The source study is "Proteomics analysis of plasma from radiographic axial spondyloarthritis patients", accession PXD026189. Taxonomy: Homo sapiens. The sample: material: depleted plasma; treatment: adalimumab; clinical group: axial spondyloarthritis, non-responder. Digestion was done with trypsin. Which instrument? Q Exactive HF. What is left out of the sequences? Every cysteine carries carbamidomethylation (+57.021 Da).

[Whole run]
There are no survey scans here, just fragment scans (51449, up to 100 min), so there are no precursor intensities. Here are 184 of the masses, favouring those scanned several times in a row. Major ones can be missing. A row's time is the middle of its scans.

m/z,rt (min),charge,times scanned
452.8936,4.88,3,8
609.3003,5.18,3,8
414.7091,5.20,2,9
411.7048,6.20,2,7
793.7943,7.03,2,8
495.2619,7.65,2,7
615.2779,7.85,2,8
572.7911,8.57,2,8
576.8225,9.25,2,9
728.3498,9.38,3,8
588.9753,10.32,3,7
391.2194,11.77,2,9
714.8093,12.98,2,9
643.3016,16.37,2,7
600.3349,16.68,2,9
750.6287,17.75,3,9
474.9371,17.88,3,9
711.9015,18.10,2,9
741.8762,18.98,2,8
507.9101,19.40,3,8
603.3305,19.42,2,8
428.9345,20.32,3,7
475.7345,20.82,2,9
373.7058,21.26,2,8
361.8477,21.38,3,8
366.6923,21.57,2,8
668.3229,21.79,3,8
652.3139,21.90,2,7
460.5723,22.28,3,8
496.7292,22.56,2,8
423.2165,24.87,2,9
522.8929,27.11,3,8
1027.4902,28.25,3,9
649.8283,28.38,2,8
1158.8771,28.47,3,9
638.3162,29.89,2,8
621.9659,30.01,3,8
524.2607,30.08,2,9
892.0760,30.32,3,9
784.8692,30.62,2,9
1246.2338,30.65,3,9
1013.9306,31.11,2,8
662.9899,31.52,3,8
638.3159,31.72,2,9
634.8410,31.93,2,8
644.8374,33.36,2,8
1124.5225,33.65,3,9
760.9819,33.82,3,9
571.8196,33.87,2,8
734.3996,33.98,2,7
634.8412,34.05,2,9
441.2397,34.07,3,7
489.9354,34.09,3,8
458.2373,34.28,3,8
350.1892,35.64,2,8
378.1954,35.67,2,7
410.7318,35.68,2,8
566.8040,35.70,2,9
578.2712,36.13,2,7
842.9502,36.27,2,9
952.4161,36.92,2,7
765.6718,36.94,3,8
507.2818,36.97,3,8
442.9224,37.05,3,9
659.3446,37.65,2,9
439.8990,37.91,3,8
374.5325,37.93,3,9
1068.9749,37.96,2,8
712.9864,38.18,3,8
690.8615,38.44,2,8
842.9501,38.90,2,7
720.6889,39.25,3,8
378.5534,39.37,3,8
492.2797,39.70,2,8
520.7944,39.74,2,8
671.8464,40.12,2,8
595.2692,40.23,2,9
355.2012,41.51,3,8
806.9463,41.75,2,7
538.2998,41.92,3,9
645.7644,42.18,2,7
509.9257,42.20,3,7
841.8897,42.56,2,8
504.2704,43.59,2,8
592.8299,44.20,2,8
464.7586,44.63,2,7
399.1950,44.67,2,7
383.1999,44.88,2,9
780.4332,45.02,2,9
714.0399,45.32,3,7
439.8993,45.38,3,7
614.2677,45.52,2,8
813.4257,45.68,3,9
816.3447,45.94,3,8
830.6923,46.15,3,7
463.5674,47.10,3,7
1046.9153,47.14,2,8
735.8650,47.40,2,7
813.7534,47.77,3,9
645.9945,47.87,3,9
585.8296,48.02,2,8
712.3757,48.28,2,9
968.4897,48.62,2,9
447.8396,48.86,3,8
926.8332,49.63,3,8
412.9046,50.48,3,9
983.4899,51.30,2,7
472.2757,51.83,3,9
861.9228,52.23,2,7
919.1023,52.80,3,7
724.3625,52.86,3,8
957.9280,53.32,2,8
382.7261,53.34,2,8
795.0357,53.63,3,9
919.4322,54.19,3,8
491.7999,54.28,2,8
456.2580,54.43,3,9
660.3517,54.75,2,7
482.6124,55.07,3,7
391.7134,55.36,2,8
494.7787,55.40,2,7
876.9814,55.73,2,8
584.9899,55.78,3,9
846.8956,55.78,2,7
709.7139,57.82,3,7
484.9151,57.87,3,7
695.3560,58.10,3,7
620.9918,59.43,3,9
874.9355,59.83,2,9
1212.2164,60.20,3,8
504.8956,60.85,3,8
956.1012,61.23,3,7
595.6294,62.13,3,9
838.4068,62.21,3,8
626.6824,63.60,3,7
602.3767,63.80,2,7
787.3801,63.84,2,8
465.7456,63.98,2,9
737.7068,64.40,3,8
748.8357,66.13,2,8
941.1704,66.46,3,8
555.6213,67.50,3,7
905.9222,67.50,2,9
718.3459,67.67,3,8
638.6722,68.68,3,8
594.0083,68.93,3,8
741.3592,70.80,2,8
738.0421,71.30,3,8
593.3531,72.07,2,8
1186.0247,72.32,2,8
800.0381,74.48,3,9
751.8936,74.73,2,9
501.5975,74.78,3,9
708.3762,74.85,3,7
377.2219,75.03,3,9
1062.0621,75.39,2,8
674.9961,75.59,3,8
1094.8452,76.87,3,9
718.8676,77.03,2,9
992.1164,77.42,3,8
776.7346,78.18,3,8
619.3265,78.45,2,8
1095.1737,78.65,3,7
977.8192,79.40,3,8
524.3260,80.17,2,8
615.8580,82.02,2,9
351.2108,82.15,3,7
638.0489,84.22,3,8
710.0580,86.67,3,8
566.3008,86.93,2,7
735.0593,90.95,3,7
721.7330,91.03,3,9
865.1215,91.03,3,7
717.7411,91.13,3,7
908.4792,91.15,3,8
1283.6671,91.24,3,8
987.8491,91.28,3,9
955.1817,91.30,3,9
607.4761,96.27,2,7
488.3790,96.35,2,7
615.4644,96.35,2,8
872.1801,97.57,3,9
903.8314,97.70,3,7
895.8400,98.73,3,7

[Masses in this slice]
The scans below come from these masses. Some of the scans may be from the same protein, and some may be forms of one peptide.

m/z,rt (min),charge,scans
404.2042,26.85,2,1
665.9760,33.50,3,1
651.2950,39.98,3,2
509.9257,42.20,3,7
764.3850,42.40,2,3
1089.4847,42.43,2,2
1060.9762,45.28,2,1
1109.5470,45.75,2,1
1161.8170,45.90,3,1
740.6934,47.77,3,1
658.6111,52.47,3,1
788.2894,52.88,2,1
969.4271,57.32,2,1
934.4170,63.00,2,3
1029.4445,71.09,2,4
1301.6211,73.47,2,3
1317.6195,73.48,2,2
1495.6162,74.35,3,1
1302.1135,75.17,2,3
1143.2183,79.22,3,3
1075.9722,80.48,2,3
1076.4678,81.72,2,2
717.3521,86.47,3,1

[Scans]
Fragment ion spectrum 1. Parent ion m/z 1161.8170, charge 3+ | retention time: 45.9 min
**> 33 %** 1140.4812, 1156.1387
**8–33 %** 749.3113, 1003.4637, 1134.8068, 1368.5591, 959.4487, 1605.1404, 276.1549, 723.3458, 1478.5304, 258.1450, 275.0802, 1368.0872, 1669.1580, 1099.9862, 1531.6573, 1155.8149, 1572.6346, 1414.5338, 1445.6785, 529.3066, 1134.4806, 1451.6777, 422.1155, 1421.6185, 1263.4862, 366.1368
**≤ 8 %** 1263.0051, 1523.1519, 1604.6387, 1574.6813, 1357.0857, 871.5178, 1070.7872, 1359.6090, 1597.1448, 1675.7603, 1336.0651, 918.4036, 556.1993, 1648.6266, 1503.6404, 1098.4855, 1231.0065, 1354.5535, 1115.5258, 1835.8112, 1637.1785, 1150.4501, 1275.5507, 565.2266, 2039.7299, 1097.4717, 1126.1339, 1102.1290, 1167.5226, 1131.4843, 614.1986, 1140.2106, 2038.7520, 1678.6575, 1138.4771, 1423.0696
Shortlist: {"CNM[Oxidation]GYEYSERGDAVCTESGWRPLPSCEEK": 0.99}
From: Complement factor H (CFH, P08603)
What each peak is: {"y2-H2O": 258.1450, "b2": 275.0802, "y2": 276.1549, "b3": 422.1155, "y4": 565.2266, "y12^2": 723.3458, "y6": 749.3113, "y15^2": 918.4036, "y8": 959.4487, "y17^2": 1003.4637, "p-CH4SO^3": 1140.4812, "p-H2O^3": 1155.8149, "p-NH3^3": 1156.1387, "y20^2": 1167.5226, "b21^2": 1263.0051, "y22^2": 1275.5507, "y23^2": 1357.0857, "b23^2": 1368.0872, "b12-CH4SO": 1414.5338, "y24^2": 1421.6185, "y12": 1445.6785, "b12": 1478.5304, "y26-NH3^2": 1523.1519, "y26^2": 1531.6573, "b27^2": 1604.6387, "b27^2 13C": 1605.1404, "b14": 1648.6266, "b28^2": 1669.1580, "y14": 1675.7603, "y15": 1835.8112, "b17": 2038.7520}

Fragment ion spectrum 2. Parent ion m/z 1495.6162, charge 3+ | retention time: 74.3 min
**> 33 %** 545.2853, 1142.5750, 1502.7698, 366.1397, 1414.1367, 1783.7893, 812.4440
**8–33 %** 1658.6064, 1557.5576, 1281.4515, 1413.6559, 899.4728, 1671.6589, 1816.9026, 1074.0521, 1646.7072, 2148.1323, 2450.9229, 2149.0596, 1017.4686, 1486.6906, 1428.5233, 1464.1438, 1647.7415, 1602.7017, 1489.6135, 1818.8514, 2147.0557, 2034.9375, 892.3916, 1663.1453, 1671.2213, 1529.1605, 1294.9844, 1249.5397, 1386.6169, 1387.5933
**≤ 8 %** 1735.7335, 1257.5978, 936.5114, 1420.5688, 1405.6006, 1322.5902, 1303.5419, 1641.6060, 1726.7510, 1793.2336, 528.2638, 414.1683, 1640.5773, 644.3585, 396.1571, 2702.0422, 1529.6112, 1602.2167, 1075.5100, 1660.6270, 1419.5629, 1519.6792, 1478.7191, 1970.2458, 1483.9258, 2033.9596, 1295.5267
Shortlist: unassigned

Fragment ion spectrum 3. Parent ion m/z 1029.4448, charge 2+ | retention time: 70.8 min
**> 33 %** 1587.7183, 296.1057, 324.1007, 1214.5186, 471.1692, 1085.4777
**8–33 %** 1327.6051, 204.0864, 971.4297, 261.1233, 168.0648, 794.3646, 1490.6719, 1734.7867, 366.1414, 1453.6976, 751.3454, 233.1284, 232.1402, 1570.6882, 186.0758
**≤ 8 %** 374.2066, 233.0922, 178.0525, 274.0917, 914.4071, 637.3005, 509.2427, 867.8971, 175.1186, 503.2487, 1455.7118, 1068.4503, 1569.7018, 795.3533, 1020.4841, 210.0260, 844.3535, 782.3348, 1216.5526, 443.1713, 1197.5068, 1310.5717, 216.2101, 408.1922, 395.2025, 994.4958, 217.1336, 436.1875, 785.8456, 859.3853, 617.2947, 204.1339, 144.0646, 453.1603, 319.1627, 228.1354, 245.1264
Shortlist: {"CYFPYLENGYNQNYGR": 0.99}
From: Complement factor H (CFH, P08603) (or a close relative)
What each peak is: {"y1": 175.1186, "int. FP-CO": 217.1336, "y2": 232.1402, "int. PY-CO": 233.1284, "int. FP": 245.1264, "int. PY": 261.1233, "a2": 296.1057, "b2": 324.1007, "int. PYL": 374.2066, "y3": 395.2025, "int. YFP": 408.1922, "a3": 443.1713, "b3-H2O": 453.1603, "b3": 471.1692, "int. PYLE": 503.2487, "y4": 509.2427, "int. PYLEN": 617.2947, "y5": 637.3005, "y6": 751.3454, "y13-NH3^2": 785.8456, "y13^2": 794.3646, "y14-NH3^2": 859.3853, "y14^2": 867.8971, "y7": 914.4071, "y8": 971.4297, "y9-NH3": 1068.4503, "y9": 1085.4777, "y10-NH3": 1197.5068, "y10": 1214.5186, "y11-NH3": 1310.5717, "y11": 1327.6051, "y12": 1490.6719, "y13-H2O": 1569.7018, "y13-NH3": 1570.6882, "y13": 1587.7183, "y14": 1734.7867}

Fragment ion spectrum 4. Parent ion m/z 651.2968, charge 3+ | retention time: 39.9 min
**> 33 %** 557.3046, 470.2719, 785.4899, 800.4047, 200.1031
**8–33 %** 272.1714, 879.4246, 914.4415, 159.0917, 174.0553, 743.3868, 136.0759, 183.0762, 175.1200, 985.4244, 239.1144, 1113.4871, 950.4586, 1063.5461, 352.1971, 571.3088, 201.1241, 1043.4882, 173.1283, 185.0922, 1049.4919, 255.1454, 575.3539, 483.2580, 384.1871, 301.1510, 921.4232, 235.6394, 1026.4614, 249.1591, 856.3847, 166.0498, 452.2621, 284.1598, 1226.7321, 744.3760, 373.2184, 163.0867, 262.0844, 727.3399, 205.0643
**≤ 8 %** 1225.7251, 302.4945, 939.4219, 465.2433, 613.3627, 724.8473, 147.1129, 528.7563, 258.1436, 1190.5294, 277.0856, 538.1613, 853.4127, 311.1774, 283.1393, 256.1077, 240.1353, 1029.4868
Shortlist: {"AQTTVTCM[Oxidation]ENGWSPTPR": 0.90}
From: Complement factor H (CFH, P08603)
What each peak is: {"imm. W": 159.0917, "int. TV-CO": 173.1283, "y1": 175.1200, "b2-NH3": 183.0762, "int. SP": 185.0922, "b2": 200.1031, "int. TV": 201.1241, "y4^2": 235.6394, "y2-NH3": 255.1454, "int. TC": 262.0844, "y2": 272.1714, "int. M[Oxidation]E": 277.0856, "b3-H2O": 283.1393, "b3": 301.1510, "y3": 373.2184, "b4-H2O": 384.1871, "y4-H2O": 452.2621, "y4": 470.2719, "b5-H2O": 483.2580, "int. TCM[Oxidation]E": 538.1613, "y5": 557.3046, "y6": 743.3868, "y7": 800.4047, "y8": 914.4415, "y9-NH3": 1026.4614, "y9": 1043.4882, "y10": 1190.5294}
Looks chimeric with: THLAPYSDELR, charge 2, m/z 651.33; its peaks: b2 239.1144, b3 352.1971, y7 879.4246, y8 950.4586, y9 1063.5461

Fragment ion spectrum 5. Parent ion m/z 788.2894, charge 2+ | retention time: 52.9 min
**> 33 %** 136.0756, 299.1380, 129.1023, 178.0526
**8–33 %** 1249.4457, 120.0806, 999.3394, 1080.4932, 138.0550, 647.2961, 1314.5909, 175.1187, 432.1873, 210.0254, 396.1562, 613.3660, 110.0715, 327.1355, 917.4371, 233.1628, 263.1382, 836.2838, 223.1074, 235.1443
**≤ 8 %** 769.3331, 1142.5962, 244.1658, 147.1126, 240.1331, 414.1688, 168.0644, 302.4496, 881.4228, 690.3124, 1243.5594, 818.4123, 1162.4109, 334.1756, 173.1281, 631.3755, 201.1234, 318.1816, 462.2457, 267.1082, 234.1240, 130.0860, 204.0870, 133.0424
Shortlist: {"YYSYYCDEHFE": 0.99}
From: Complement factor H (CFH, P08603) (or a close relative)
What each peak is: {"imm. H": 110.0715, "imm. F": 120.0806, "imm. C(cam)": 133.0424, "imm. Y": 136.0756, "int. EH": 267.1082, "a2": 299.1380, "b2": 327.1355, "b3-H2O": 396.1562, "b3": 414.1688, "y3": 432.1873, "y6": 836.2838, "y7": 999.3394, "y8": 1162.4109, "y9": 1249.4457}

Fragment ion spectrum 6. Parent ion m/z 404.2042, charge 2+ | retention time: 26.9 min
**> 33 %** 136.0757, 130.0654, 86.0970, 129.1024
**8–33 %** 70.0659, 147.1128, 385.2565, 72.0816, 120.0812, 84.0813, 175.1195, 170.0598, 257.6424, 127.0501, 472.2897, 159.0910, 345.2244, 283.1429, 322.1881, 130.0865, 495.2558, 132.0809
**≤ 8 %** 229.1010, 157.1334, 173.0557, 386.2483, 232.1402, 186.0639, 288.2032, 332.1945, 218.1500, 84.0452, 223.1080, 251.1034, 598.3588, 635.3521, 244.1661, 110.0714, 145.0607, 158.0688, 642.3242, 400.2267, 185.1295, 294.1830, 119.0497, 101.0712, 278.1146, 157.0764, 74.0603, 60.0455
Shortlist: {"GDYSPLR": 0.80, "other": 0.20}
From: Complement factor H (CFH, P08603), if the peptide is right
What each peak is: {"imm. S": 60.0455, "imm. P": 70.0659, "imm. L/I": 86.0970, "imm. Y": 136.0757, "a2": 145.0607, "b2": 173.0557, "y1": 175.1195, "y2": 288.2032, "y3": 385.2565, "y4": 472.2897, "y5": 635.3521}

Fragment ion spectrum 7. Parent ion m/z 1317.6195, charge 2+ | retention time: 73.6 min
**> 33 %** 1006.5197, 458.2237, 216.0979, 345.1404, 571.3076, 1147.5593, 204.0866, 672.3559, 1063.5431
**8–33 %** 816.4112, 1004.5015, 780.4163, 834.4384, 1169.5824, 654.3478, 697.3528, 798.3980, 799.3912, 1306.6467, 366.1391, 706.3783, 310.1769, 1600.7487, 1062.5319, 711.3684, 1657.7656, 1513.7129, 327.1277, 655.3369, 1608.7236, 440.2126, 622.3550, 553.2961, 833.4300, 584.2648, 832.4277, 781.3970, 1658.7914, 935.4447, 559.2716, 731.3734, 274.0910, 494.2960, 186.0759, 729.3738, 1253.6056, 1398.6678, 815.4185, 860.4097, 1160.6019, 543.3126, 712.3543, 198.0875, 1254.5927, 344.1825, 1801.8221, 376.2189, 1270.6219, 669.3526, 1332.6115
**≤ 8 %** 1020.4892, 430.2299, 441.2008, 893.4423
Shortlist: {"NTEILTGSW[Dioxidation]SDQTYPEGTQAIYK": 0.90}
From: Complement factor H (CFH, P08603)
What each peak is: {"b2-H2O": 198.0875, "b2": 216.0979, "y2": 310.1769, "b3-H2O": 327.1277, "int. TEI": 344.1825, "b3": 345.1404, "a4": 430.2299, "b4-H2O": 440.2126, "b4-NH3": 441.2008, "b4": 458.2237, "y4": 494.2960, "a5": 543.3126, "b5-H2O": 553.2961, "b5": 571.3076, "int. PEGTQA": 584.2648, "y5": 622.3550, "b6-H2O": 654.3478, "b6": 672.3559, "y6-NH3": 706.3783, "b7-H2O": 711.3684, "b7-NH3": 712.3543, "b7": 729.3738, "y7": 780.4163, "b8-H2O": 798.3980, "b8": 816.4112, "y9": 1006.5197, "y10": 1169.5824, "y11-NH3": 1253.6056, "y11": 1270.6219, "y13": 1513.7129, "y14": 1600.7487}

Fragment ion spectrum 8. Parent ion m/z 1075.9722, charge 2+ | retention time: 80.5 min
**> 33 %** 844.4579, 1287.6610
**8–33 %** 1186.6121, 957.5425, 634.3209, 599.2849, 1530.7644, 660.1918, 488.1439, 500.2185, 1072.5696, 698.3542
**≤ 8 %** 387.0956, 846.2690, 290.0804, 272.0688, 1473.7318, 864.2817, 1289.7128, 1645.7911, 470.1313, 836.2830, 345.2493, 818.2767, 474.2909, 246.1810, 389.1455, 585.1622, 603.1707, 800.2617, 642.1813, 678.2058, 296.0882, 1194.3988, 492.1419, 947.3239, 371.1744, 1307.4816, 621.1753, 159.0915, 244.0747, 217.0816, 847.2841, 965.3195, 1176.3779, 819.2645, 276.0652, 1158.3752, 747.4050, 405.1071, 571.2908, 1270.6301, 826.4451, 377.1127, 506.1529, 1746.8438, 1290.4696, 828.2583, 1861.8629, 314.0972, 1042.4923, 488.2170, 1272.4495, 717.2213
Shortlist: {"ECDTDGWTNDIPICEVVK": 0.99}
From: Complement factor H (CFH, P08603)
What each peak is: {"imm. W": 159.0915, "int. DT": 217.0816, "y2": 246.1810, "b2-H2O": 272.0688, "int. CD": 276.0652, "b2": 290.0804, "y3": 345.2493, "int. PIC": 371.1744, "a3": 377.1127, "b3-H2O": 387.0956, "int. CEV": 389.1455, "b3": 405.1071, "y4": 474.2909, "b4-H2O": 488.1439, "int. CEVV": 488.2170, "int. CDTD": 492.1419, "int. PICE": 500.2185, "b4": 506.1529, "int. PICEV": 599.2849, "b5-H2O": 603.1707, "b5": 621.1753, "y5": 634.3209, "b6-H2O": 660.1918, "b6": 678.2058, "int. PICEVV": 698.3542, "y6": 747.4050, "y7-H2O": 826.4451, "a7": 836.2830, "y7": 844.4579, "b7-H2O": 846.2690, "b7": 864.2817, "b8-H2O": 947.3239, "y8": 957.5425, "y9": 1072.5696, "b10-H2O": 1176.3779, "y10": 1186.6121, "b10": 1194.3988, "y11-NH3": 1270.6301, "y11": 1287.6610, "b11": 1307.4816, "y12": 1473.7318, "y13": 1530.7644, "y14": 1645.7911, "y15": 1746.8438, "y16": 1861.8629}

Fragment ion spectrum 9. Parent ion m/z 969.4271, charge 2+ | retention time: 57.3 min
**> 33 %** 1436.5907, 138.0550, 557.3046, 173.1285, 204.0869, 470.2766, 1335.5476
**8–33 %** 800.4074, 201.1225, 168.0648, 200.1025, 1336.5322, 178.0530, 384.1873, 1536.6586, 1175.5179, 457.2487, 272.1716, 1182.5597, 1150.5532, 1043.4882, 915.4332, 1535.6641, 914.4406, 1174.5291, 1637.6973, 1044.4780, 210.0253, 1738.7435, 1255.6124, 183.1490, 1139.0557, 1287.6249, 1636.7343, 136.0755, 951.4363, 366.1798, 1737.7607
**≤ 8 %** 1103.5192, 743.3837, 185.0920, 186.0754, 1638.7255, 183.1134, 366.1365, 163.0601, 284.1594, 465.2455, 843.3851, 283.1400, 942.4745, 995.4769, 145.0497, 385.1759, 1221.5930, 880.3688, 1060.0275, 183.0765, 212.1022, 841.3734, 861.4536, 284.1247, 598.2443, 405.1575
Shortlist: {"AQTTVTCMEN[Deamidated]GWSPTPR at M+1": 0.90}
From: Complement factor H (CFH, P08603)
What each peak is: {"int. TV-CO": 173.1285, "b2-NH3": 183.0765, "int. TV-H2O": 183.1134, "int. SP": 185.0920, "b2": 200.1025, "int. TV": 201.1225, "y2": 272.1716, "b3-H2O": 283.1400, "b3-NH3": 284.1247, "b4-H2O": 384.1873, "b4-NH3": 385.1759, "y4": 470.2766, "y5": 557.3046, "y6": 743.3837, "y7": 800.4074, "y8": 915.4332, "y9": 1044.4780, "y10": 1175.5179, "y11": 1335.5476, "y12": 1436.5907, "y13": 1535.6641, "y13 13C": 1536.6586, "y15": 1737.7607}

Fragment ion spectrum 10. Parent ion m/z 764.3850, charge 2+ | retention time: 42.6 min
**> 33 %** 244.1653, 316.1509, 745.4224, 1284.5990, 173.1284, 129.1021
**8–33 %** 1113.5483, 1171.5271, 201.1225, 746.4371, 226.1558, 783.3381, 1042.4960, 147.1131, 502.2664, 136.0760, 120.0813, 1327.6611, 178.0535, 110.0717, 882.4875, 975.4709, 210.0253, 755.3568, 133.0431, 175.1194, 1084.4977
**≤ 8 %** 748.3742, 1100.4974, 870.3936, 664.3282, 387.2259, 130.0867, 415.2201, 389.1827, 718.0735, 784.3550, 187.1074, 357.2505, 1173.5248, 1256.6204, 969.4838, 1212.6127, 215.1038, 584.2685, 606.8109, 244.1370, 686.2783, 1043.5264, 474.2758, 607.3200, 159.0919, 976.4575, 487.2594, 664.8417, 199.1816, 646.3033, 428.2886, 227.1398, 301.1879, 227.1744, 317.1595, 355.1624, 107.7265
Shortlist: {"SIDVACHPGYALPK": 0.99}
From: Complement factor H (CFH, P08603)
What each peak is: {"imm. H": 110.0717, "y1-H2O": 129.1021, "y1-NH3": 130.0867, "imm. C(cam)": 133.0431, "imm. Y": 136.0760, "y1": 147.1131, "a2": 173.1284, "int. DV-CO": 187.1074, "b2": 201.1225, "int. DV": 215.1038, "y2-H2O": 226.1558, "y2-NH3": 227.1398, "y2": 244.1653, "b3": 316.1509, "y3": 357.2505, "a4": 387.2259, "int. PGYA": 389.1827, "b4": 415.2201, "y4": 428.2886, "int. PGYAL": 502.2664, "y11^2": 606.8109, "y12^2": 664.3282, "y7": 745.4224, "a7": 755.3568, "b7": 783.3381, "y8": 882.4875, "y9": 1042.4960, "b10": 1100.4974, "y10": 1113.5483, "b11": 1171.5271, "y11": 1212.6127, "b12": 1284.5990, "y12": 1327.6611}

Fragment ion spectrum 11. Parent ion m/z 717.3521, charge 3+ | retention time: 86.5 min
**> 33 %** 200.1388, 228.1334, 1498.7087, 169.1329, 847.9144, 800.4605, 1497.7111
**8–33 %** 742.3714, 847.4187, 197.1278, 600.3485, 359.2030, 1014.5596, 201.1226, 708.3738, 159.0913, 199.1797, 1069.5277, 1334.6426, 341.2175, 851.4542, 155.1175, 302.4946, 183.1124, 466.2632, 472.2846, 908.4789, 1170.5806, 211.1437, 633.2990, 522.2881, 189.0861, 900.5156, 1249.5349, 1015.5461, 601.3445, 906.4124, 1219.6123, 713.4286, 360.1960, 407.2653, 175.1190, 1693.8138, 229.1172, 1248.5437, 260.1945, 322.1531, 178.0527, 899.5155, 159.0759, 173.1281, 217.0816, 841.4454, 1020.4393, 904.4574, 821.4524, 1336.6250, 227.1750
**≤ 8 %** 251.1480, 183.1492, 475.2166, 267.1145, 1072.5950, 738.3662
Shortlist: {"DTPFGTFTLTGGNVFEYGVK": 0.90}
From: Complement factor H (CFH, P08603)
What each peak is: {"a2": 189.0861, "b2": 217.0816, "y4": 466.2632, "y6": 742.3714, "y7": 841.4454, "y10": 1069.5277, "y11": 1170.5806}

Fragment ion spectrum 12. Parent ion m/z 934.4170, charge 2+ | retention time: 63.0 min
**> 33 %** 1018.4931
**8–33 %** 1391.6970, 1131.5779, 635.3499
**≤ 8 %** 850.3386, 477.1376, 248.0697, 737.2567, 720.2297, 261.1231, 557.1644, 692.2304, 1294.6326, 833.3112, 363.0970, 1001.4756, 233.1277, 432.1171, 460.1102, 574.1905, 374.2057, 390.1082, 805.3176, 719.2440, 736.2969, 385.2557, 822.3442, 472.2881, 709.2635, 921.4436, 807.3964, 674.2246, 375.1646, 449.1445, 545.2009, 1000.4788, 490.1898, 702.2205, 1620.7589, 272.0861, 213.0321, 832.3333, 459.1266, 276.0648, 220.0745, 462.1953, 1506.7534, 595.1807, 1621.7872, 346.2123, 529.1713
Shortlist: {"SCDNPYIPNGDYSPLR": 0.99}
From: Complement factor H (CFH, P08603)
What each peak is: {"a2": 220.0745, "int. PY-CO": 233.1277, "b2": 248.0697, "int. PY": 261.1231, "int. CD": 276.0648, "b3": 363.0970, "int. PYI": 374.2057, "int. NPY": 375.1646, "y3": 385.2557, "int. CDN": 390.1082, "a4": 449.1445, "b4-H2O": 459.1266, "b4-NH3": 460.1102, "y4": 472.2881, "b4": 477.1376, "int. DNPY": 490.1898, "b5-NH3": 557.1644, "b5": 574.1905, "y5": 635.3499, "a6": 709.2635, "b6-H2O": 719.2440, "b6-NH3": 720.2297, "b6": 737.2567, "y7": 807.3964, "a7": 822.3442, "b7-H2O": 832.3333, "b7-NH3": 833.3112, "b7": 850.3386, "y8": 921.4436, "y9-H2O": 1000.4788, "y9-NH3": 1001.4756, "y9": 1018.4931, "y10": 1131.5779, "y11": 1294.6326, "y12": 1391.6970, "y14": 1620.7589}

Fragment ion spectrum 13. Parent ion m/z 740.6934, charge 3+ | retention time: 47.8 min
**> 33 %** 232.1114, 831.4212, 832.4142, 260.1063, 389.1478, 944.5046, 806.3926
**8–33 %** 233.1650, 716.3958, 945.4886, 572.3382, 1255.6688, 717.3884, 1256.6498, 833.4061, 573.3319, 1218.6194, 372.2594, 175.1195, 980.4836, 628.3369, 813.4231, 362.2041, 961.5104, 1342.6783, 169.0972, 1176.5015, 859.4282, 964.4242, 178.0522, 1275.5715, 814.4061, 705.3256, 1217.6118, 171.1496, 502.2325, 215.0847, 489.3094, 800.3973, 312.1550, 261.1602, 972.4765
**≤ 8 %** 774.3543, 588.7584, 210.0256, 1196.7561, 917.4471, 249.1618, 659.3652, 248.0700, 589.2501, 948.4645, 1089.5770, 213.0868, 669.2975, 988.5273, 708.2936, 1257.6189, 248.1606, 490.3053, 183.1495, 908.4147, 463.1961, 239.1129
Shortlist: {"CVEISCKSPDVIN[Deamidated]GSPISQK at M+1": 0.90}
From: Complement factor H (CFH, P08603)
What each peak is: {"int. PD": 213.0868, "a2": 232.1114, "int. SC": 248.0700, "b2": 260.1063, "int. PDV": 312.1550, "y3": 362.2041, "b3": 389.1478, "int. SCKS": 463.1961, "b4": 502.2325, "y5": 572.3382, "b10^2": 588.7584, "y12^2": 628.3369, "y6": 659.3652, "y7": 716.3958, "y8-H2O": 813.4231, "y8-NH3": 814.4061, "y8": 831.4212, "y16^2": 859.4282, "y9": 944.5046, "b8": 964.4242, "y18^2": 980.4836, "b10": 1176.5015, "y12": 1255.6688, "b11": 1275.5715, "y13": 1342.6783}

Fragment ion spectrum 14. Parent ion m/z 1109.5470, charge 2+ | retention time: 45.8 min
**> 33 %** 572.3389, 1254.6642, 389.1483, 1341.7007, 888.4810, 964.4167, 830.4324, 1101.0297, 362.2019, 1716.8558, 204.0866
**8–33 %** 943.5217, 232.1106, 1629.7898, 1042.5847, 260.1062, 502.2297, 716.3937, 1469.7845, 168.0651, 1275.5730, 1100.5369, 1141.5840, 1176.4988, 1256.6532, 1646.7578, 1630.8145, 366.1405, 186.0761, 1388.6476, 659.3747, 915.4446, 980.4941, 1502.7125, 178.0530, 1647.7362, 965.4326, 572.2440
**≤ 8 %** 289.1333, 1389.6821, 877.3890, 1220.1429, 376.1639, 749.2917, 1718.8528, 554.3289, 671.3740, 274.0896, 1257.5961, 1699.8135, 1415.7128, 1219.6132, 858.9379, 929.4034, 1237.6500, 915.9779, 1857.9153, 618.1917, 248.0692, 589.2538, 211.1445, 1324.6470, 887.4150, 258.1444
Shortlist: {"CVEISCKSPDVINGSPISQK": 0.99}
From: Complement factor H (CFH, P08603)
What each peak is: {"int. PI": 211.1445, "a2": 232.1106, "int. SC": 248.0692, "y2-NH3": 258.1444, "b2": 260.1062, "int. CK": 289.1333, "y3": 362.2019, "int. SCK": 376.1639, "b3": 389.1483, "b4": 502.2297, "y5-H2O": 554.3289, "y5": 572.3389, "b5": 589.2538, "y6": 659.3747, "y7": 716.3937, "b6": 749.2917, "y8": 830.4324, "y16^2": 858.9379, "b7": 877.3890, "y9": 943.5217, "b8": 964.4167, "y10": 1042.5847, "p-H2O^2": 1100.5369, "p-NH3^2": 1101.0297, "b10": 1176.4988, "y12-NH3": 1237.6500, "y12": 1254.6642, "b11": 1275.5730, "y13": 1341.7007, "b12": 1388.6476, "y14": 1469.7845, "b13": 1502.7125, "b15": 1646.7578, "y16-NH3": 1699.8135, "y16": 1716.8558}

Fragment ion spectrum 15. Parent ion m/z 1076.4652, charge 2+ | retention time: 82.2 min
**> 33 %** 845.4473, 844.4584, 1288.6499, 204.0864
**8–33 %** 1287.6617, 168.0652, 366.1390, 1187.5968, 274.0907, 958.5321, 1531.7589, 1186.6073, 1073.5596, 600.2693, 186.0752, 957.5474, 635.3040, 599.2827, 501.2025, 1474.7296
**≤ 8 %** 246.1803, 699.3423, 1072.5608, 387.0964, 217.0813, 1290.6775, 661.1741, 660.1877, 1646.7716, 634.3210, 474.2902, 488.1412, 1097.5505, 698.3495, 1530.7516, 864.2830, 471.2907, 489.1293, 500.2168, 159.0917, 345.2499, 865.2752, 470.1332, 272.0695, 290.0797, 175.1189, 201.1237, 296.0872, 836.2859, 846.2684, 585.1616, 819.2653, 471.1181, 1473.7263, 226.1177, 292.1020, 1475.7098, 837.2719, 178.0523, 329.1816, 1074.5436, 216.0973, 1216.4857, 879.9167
Relative to scan 8, this peptide measures about 0.99 Da heavier. The peaks in common include that scan's b7, y2, y3, y4, y5, y7, y8 and y9. Moved by the same mass: scan 8's y10 to 1187.5968, y11 to 1288.6499, y12 to 1474.7296, y13 to 1531.7589, y14 to 1646.7716.
Shortlist: {"ECDTDGWTN[Deamidated]DIPICEVVK": 0.80, "other": 0.20}
From: Complement factor H (CFH, P08603), if the peptide is right
What each peak is: {"imm. W": 159.0917, "y2": 246.1803, "b2-H2O": 272.0695, "b2": 290.0797, "y3": 345.2499, "b3-H2O": 387.0964, "y4": 474.2902, "b4-H2O": 488.1412, "int. PICE": 500.2168, "int. PICEV": 599.2827, "y5": 634.3210, "b6-H2O": 660.1877, "int. PICEVV": 698.3495, "a7": 836.2859, "y7": 844.4584, "b7-H2O": 846.2684, "b7": 864.2830, "y8": 957.5474, "y9": 1072.5608, "y10": 1187.5968, "y11": 1288.6499, "y12": 1474.7296, "y13": 1531.7589, "y14": 1646.7716}

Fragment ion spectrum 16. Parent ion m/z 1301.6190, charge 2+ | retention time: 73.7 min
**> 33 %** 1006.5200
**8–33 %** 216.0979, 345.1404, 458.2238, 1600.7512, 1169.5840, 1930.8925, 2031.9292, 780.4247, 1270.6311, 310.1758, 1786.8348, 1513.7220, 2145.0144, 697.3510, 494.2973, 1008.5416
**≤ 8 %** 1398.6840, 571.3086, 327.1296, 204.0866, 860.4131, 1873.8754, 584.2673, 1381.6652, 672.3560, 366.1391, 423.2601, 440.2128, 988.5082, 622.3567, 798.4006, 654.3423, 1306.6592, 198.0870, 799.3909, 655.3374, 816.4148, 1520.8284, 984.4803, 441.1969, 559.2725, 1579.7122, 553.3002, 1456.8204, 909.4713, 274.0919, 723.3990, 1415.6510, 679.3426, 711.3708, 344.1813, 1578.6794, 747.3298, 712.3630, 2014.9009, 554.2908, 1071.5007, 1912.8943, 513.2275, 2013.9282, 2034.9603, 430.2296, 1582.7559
Against scan 7, the neutral mass is about 32.00 Da lighter. Recurring here: scan 7's y4, y5, y7, y9, y10, y11, y13 and y14.
Shortlist: {"NTEILTGSWSDQTYPEGTQAIYK": 0.99}
From: Complement factor H (CFH, P08603)
What each peak is: {"b2-H2O": 198.0870, "b2": 216.0979, "y2": 310.1758, "b3-H2O": 327.1296, "int. TEI": 344.1813, "b3": 345.1404, "y3": 423.2601, "a4": 430.2296, "b4-H2O": 440.2128, "b4-NH3": 441.1969, "b4": 458.2238, "y4": 494.2973, "int. PEGTQ": 513.2275, "b5-H2O": 553.3002, "b5": 571.3086, "int. PEGTQA": 584.2673, "y5": 622.3567, "b6-H2O": 654.3423, "b6": 672.3560, "b7-H2O": 711.3708, "y6": 723.3990, "y7": 780.4247, "b8-H2O": 798.4006, "b8-NH3": 799.3909, "b8": 816.4148, "y8": 909.4713, "b9-H2O": 984.4803, "y9-H2O": 988.5082, "y9": 1006.5200, "b10-H2O": 1071.5007, "y10": 1169.5840, "y11": 1270.6311, "y12-NH3": 1381.6652, "y12": 1398.6840, "b13-H2O": 1415.6510, "y13": 1513.7220, "y14": 1600.7512, "y15": 1786.8348, "y16": 1873.8754, "y17": 1930.8925, "y18-H2O": 2013.9282, "y18-NH3": 2014.9009, "y18": 2031.9292, "y19": 2145.0144}

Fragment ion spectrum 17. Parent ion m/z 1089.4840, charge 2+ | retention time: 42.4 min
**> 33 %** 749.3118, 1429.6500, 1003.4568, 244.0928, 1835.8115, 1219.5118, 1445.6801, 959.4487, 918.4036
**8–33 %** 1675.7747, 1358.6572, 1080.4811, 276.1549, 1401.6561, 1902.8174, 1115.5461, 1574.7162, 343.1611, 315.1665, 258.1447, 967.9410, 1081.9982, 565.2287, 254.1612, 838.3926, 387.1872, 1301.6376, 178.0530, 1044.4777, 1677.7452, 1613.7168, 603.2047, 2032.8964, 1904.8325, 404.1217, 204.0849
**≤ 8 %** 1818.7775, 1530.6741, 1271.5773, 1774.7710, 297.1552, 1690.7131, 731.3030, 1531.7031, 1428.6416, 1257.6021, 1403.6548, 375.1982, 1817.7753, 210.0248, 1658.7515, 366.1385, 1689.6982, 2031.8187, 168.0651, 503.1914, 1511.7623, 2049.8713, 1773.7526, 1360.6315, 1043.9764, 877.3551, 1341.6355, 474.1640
Against scan 1, this peptide measures about 1305.48 Da lighter. Shared peaks include that scan's y4, y6, y8, y12, y14, y15, y15^2 and y17^2.
Shortlist: {"GDAVCTESGWRPLPSCEEK": 0.99}
From: Complement factor H (CFH, P08603)
What each peak is: {"b3": 244.0928, "int. RP": 254.1612, "y2-H2O": 258.1447, "y2": 276.1549, "a4": 315.1665, "b4": 343.1611, "y3-H2O": 387.1872, "int. PSCE": 474.1640, "b5": 503.1914, "y4": 565.2287, "int. PSCEE": 603.2047, "y6-H2O": 731.3030, "y6": 749.3118, "y14^2": 838.3926, "y15^2": 918.4036, "y8": 959.4487, "y16^2": 967.9410, "y17^2": 1003.4568, "p-H2O^2": 1080.4811, "y9": 1115.5461, "b11": 1219.5118, "y10": 1301.6376, "y11-NH3": 1341.6355, "y11": 1358.6572, "a13": 1401.6561, "y12-NH3": 1428.6416, "b13": 1429.6500, "y12": 1445.6801, "y13": 1574.7162, "b15": 1613.7168, "y14-NH3": 1658.7515, "y14": 1675.7747, "b16": 1773.7526, "b16 13C": 1774.7710, "y15-H2O": 1817.7753, "y15-NH3": 1818.7775, "y15": 1835.8115, "b17": 1902.8174}

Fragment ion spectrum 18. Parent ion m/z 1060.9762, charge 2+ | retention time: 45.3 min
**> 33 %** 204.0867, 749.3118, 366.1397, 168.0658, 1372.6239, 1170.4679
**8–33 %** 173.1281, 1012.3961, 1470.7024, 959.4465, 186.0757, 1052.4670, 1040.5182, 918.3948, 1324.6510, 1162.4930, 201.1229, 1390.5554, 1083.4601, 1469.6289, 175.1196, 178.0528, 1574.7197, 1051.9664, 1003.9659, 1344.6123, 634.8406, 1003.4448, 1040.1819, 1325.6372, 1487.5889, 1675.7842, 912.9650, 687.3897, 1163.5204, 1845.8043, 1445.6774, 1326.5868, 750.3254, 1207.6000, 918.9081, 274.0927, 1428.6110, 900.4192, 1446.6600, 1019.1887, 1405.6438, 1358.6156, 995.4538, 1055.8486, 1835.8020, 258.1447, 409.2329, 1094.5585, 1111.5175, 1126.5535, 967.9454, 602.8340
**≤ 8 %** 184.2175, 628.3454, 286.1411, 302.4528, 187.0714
Compared with scan 17, this peptide measures about 57.02 Da lighter. The peaks in common include that scan's y8, y12, y13, y14, y15, y15^2, y16^2 and y17^2. Moved by the same mass: scan 17's b3 to 187.0714 (b2 here), b4 to 286.1411 (b3 here), b11 to 1162.4930 (b10 here), b13 to 1372.6239 (b12 here), b17 to 1845.8043 (b16 here).
Shortlist: {"DAVCTESGWRPLPSCEEK": 0.99}
From: Complement factor H (CFH, P08603)
What each peak is: {"b2": 187.0714, "a3": 258.1447, "b3": 286.1411, "y6": 749.3118, "y15^2": 918.3948, "y8": 959.4465, "y16^2": 967.9454, "y17^2": 1003.4448, "p-H2O^2": 1051.9664, "p-NH3^2": 1052.4670, "b10": 1162.4930, "b12": 1372.6239, "y12": 1445.6774, "y13": 1574.7197, "y14": 1675.7842, "y15": 1835.8020, "b16": 1845.8043}

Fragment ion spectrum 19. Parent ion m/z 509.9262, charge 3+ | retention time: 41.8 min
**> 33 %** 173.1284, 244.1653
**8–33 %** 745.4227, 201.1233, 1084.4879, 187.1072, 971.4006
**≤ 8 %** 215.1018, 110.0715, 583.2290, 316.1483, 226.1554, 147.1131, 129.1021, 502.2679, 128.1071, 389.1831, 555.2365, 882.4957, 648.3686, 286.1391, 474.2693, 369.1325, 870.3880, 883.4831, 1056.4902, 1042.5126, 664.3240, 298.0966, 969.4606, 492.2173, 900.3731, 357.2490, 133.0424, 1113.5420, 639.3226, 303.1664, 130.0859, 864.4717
Same neutral mass as scan 10, at another charge. Shared peaks include that scan's y1, y2, y3, y7, y8, y9, y10 and y12^2.
Shortlist: {"SIDVACHPGYALPK": 0.99}
From: Complement factor H (CFH, P08603)
What each peak is: {"imm. H": 110.0715, "y1-H2O": 129.1021, "y1-NH3": 130.0859, "imm. C(cam)": 133.0424, "y1": 147.1131, "a2": 173.1284, "int. DV-CO": 187.1072, "b2": 201.1233, "int. DV": 215.1018, "y2-H2O": 226.1554, "y2": 244.1653, "int. DVA": 286.1391, "int. CH": 298.0966, "b3": 316.1483, "y3": 357.2490, "int. ACH": 369.1325, "int. PGYA": 389.1831, "int. PGYAL": 502.2679, "y6": 648.3686, "y12^2": 664.3240, "y7": 745.4227, "y8": 882.4957, "y9": 1042.5126, "y10": 1113.5420}

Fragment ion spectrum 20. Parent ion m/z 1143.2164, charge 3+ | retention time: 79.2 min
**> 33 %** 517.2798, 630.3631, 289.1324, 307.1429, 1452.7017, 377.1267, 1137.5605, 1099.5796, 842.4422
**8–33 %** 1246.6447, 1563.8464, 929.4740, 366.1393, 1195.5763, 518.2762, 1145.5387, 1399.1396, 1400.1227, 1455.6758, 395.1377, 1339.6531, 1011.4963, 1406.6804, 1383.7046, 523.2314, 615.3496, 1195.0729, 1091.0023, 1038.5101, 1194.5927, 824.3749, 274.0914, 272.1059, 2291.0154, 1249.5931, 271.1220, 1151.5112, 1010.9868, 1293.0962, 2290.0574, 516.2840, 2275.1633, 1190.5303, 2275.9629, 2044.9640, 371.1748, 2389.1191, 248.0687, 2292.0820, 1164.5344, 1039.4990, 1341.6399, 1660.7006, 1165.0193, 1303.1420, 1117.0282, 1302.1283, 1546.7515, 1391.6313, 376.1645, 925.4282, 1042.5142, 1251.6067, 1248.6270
Shortlist: {"FSCKPGFTIVGPN[Deamidated]SVQCYHFGLSPDLPICK at M+1": 0.90}
From: Complement factor H (CFH, P08603)
What each peak is: {"int. SC": 248.0687, "y2-H2O": 289.1324, "y2": 307.1429, "int. PIC": 371.1748, "int. SCK": 376.1645, "b3-H2O": 377.1267, "b3": 395.1377, "int. PGFTI": 516.2840, "y4": 517.2798, "b4": 523.2314, "int. PGFTIV": 615.3496, "y5": 630.3631, "b7": 824.3749, "y7": 842.4422, "b8": 925.4282, "y8": 929.4740, "y17^2": 1010.9868, "y27^3": 1011.4963, "b9": 1038.5101, "b19^2": 1091.0023, "y10": 1099.5796, "y19^2": 1117.0282, "b10": 1137.5605, "y20^2": 1145.5387, "b20^2": 1164.5344, "b11": 1194.5927, "y21^2": 1195.0729, "y21^2 13C": 1195.5763, "y11": 1246.6447, "b22^2": 1249.5931, "y22^2": 1251.6067, "b23^2": 1293.0962, "y23^2": 1302.1283, "b24^2": 1341.6399, "y12": 1383.7046, "b25^2": 1399.1396, "b13": 1406.6804, "y26^2": 1452.7017, "b26^2": 1455.6758, "y13": 1546.7515, "y20": 2290.0574, "y21": 2389.1191}

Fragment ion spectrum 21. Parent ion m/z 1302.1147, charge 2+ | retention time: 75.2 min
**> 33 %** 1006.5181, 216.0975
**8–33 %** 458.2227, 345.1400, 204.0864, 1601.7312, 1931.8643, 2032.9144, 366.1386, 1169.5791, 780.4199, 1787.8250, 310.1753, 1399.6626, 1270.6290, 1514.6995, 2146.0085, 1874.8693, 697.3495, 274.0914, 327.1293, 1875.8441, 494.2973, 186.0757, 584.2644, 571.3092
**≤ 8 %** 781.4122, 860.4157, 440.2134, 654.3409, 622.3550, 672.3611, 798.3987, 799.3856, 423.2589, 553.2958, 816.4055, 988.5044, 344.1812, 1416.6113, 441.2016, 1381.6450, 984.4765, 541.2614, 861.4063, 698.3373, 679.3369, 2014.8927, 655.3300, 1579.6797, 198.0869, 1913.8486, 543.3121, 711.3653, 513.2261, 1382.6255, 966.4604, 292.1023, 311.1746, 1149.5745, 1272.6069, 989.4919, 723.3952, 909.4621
Relative to scan 16, this peptide measures about 0.99 Da heavier. Recurring here: that scan's y4, y5, y6, y7, y8, y9, y10 and y11. Moved by the same mass: scan 16's y12 to 1399.6626, y13 to 1514.6995, y14 to 1601.7312, y15 to 1787.8250, y17 to 1931.8643.
Shortlist: {"NTEILTGSWSDQ[Deamidated]TYPEGTQAIYK": 0.99}
From: Complement factor H (CFH, P08603)
What each peak is: {"b2-H2O": 198.0869, "b2": 216.0975, "y2": 310.1753, "b3-H2O": 327.1293, "int. TEI": 344.1812, "b3": 345.1400, "y3": 423.2589, "b4-H2O": 440.2134, "b4-NH3": 441.2016, "b4": 458.2227, "y4": 494.2973, "int. PEGTQ": 513.2261, "a5": 543.3121, "b5-H2O": 553.2958, "b5": 571.3092, "int. PEGTQA": 584.2644, "y5": 622.3550, "b6-H2O": 654.3409, "b6-NH3": 655.3300, "b6": 672.3611, "b7-H2O": 711.3653, "y6": 723.3952, "y7": 780.4199, "b8-H2O": 798.3987, "b8-NH3": 799.3856, "b8": 816.4055, "y8": 909.4621, "b9-H2O": 984.4765, "y9-H2O": 988.5044, "y9-NH3": 989.4919, "y9": 1006.5181, "y10": 1169.5791, "y11": 1270.6290, "y12-H2O": 1381.6450, "y12-NH3": 1382.6255, "y12": 1399.6626, "b13-H2O": 1416.6113, "y13": 1514.6995, "b14-H2O": 1579.6797, "y14": 1601.7312, "y15": 1787.8250, "y17-H2O": 1913.8486, "y17": 1931.8643, "y18-H2O": 2014.8927, "y18": 2032.9144, "y19": 2146.0085}

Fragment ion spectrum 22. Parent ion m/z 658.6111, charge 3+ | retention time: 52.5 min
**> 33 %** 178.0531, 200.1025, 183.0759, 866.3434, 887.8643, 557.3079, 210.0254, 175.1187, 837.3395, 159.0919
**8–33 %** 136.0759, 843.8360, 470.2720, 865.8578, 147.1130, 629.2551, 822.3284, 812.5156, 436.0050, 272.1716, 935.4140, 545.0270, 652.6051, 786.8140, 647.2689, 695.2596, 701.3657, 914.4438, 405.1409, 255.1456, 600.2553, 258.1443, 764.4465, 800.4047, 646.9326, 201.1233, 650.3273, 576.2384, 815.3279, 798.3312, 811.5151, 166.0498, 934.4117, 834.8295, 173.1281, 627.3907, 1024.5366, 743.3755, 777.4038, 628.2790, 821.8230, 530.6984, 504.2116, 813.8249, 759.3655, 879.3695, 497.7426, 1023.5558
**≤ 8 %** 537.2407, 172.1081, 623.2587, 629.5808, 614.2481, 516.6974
Compared with scan 4, this peptide measures about 21.94 Da heavier. The peaks in common include scan 4's b2, y1, y2, y4, y5, y7 and y8.
Shortlist: {"AQTTVTCMENGWSPTPR plus a calcium ion in place of two protons (+37.947 Da), site not determined": 0.90}
From: Complement factor H (CFH, P08603)
What each peak is: {"imm. W": 159.0919, "a2": 172.1081, "y1": 175.1187, "b2-NH3": 183.0759, "b2": 200.1025, "y2-NH3": 255.1456, "y2": 272.1716, "y4": 470.2720, "y5": 557.3079, "p-H2O^3": 652.6051, "y13^2": 786.8140, "y7": 800.4047, "y14^2": 837.3395, "y15^2": 887.8643, "y8": 914.4438}

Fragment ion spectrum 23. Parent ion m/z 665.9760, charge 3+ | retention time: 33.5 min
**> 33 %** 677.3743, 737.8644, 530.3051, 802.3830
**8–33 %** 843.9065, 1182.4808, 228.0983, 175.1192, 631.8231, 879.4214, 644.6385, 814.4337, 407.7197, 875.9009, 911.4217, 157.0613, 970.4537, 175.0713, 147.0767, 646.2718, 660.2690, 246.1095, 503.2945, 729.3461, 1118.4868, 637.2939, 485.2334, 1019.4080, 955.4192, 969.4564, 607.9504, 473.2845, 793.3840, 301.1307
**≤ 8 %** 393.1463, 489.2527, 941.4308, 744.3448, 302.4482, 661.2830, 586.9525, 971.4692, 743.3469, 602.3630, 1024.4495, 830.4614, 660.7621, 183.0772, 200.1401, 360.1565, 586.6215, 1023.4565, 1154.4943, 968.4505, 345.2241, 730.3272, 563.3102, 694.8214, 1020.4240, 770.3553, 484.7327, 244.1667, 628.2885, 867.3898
Shortlist: {"SSAM[Oxidation]EPDREYHFGQAVR": 0.90}
From: Complement factor H (CFH, P08603)
What each peak is: {"a2": 147.0767, "b2-H2O": 157.0613, "b2": 175.0713, "y1": 175.1192, "b3-H2O": 228.0983, "b3": 246.1095, "int. YH": 301.1307, "y3": 345.2241, "b4": 393.1463, "y7^2": 407.7197, "y4": 473.2845, "y8^2": 489.2527, "y5": 530.3051, "y15^3": 607.9504, "y10^2": 631.8231, "p-CH4SO^3": 644.6385, "b11^2": 660.2690, "y6": 677.3743, "y12-NH3^2": 729.3461, "y12^2": 737.8644, "y13-H2O^2": 793.3840, "y13^2": 802.3830, "y7": 814.4337, "y14-CH4SO^2": 843.9065, "y14-NH3^2": 867.3898, "y14^2": 875.9009, "y15-CH4SO^2": 879.4214, "y15^2": 911.4217, "b9-CH4SO": 955.4192, "b9": 1019.4080, "b10": 1182.4808}

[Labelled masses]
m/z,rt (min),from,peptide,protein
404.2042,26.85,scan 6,GDYSPLR (uncertain),"CFH, if the peptide is right"
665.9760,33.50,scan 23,SSAM[Oxidation]EPDREYHFGQAVR,CFH
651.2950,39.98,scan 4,AQTTVTCM[Oxidation]ENGWSPTPR,CFH
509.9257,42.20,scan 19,SIDVACHPGYALPK,CFH
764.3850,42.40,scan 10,SIDVACHPGYALPK,CFH
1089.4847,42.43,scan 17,GDAVCTESGWRPLPSCEEK,CFH
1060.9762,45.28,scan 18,DAVCTESGWRPLPSCEEK,CFH
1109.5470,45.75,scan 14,CVEISCKSPDVINGSPISQK,CFH
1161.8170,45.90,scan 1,CNM[Oxidation]GYEYSERGDAVCTESGWRPLPSCEEK,CFH
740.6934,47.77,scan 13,CVEISCKSPDVIN[Deamidated]GSPISQK at M+1,CFH
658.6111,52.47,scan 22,"AQTTVTCMENGWSPTPR and a calcium ion in place of two protons (+37.947 Da), position not fixed by the fragments",CFH
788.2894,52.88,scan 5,YYSYYCDEHFE,CFH (or a close relative)
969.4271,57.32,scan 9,AQTTVTCMEN[Deamidated]GWSPTPR at M+1,CFH
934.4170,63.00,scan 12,SCDNPYIPNGDYSPLR,CFH
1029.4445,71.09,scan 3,CYFPYLENGYNQNYGR,CFH (or a close relative)
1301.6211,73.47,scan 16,NTEILTGSWSDQTYPEGTQAIYK,CFH
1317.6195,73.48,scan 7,NTEILTGSW[Dioxidation]SDQTYPEGTQAIYK,CFH
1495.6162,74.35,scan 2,no label,-
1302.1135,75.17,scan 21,NTEILTGSWSDQ[Deamidated]TYPEGTQAIYK,CFH
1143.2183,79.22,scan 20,FSCKPGFTIVGPN[Deamidated]SVQCYHFGLSPDLPICK at M+1,CFH
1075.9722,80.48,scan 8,ECDTDGWTNDIPICEVVK,CFH
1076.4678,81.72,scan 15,ECDTDGWTN[Deamidated]DIPICEVVK (uncertain),"CFH, if the peptide is right"
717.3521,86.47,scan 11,DTPFGTFTLTGGNVFEYGVK,CFH

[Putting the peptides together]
- Scans 1, 3, 4, 5, 7, 8, 9, 10, 11, 12, 13, 14, 16, 17, 18, 19, 20, 21, 22 and 23: 14 peptides of Complement factor H (CFH, P08603). These scans cover residues 29-51, 90-109, 128-145, 159-175, 205-224, 237-281, 352-362, 389-404, 411-441 and 595-624 of its 1231 residues. 2 of the peptides could also come from a close relative. Scans 6 and 15 may belong here too.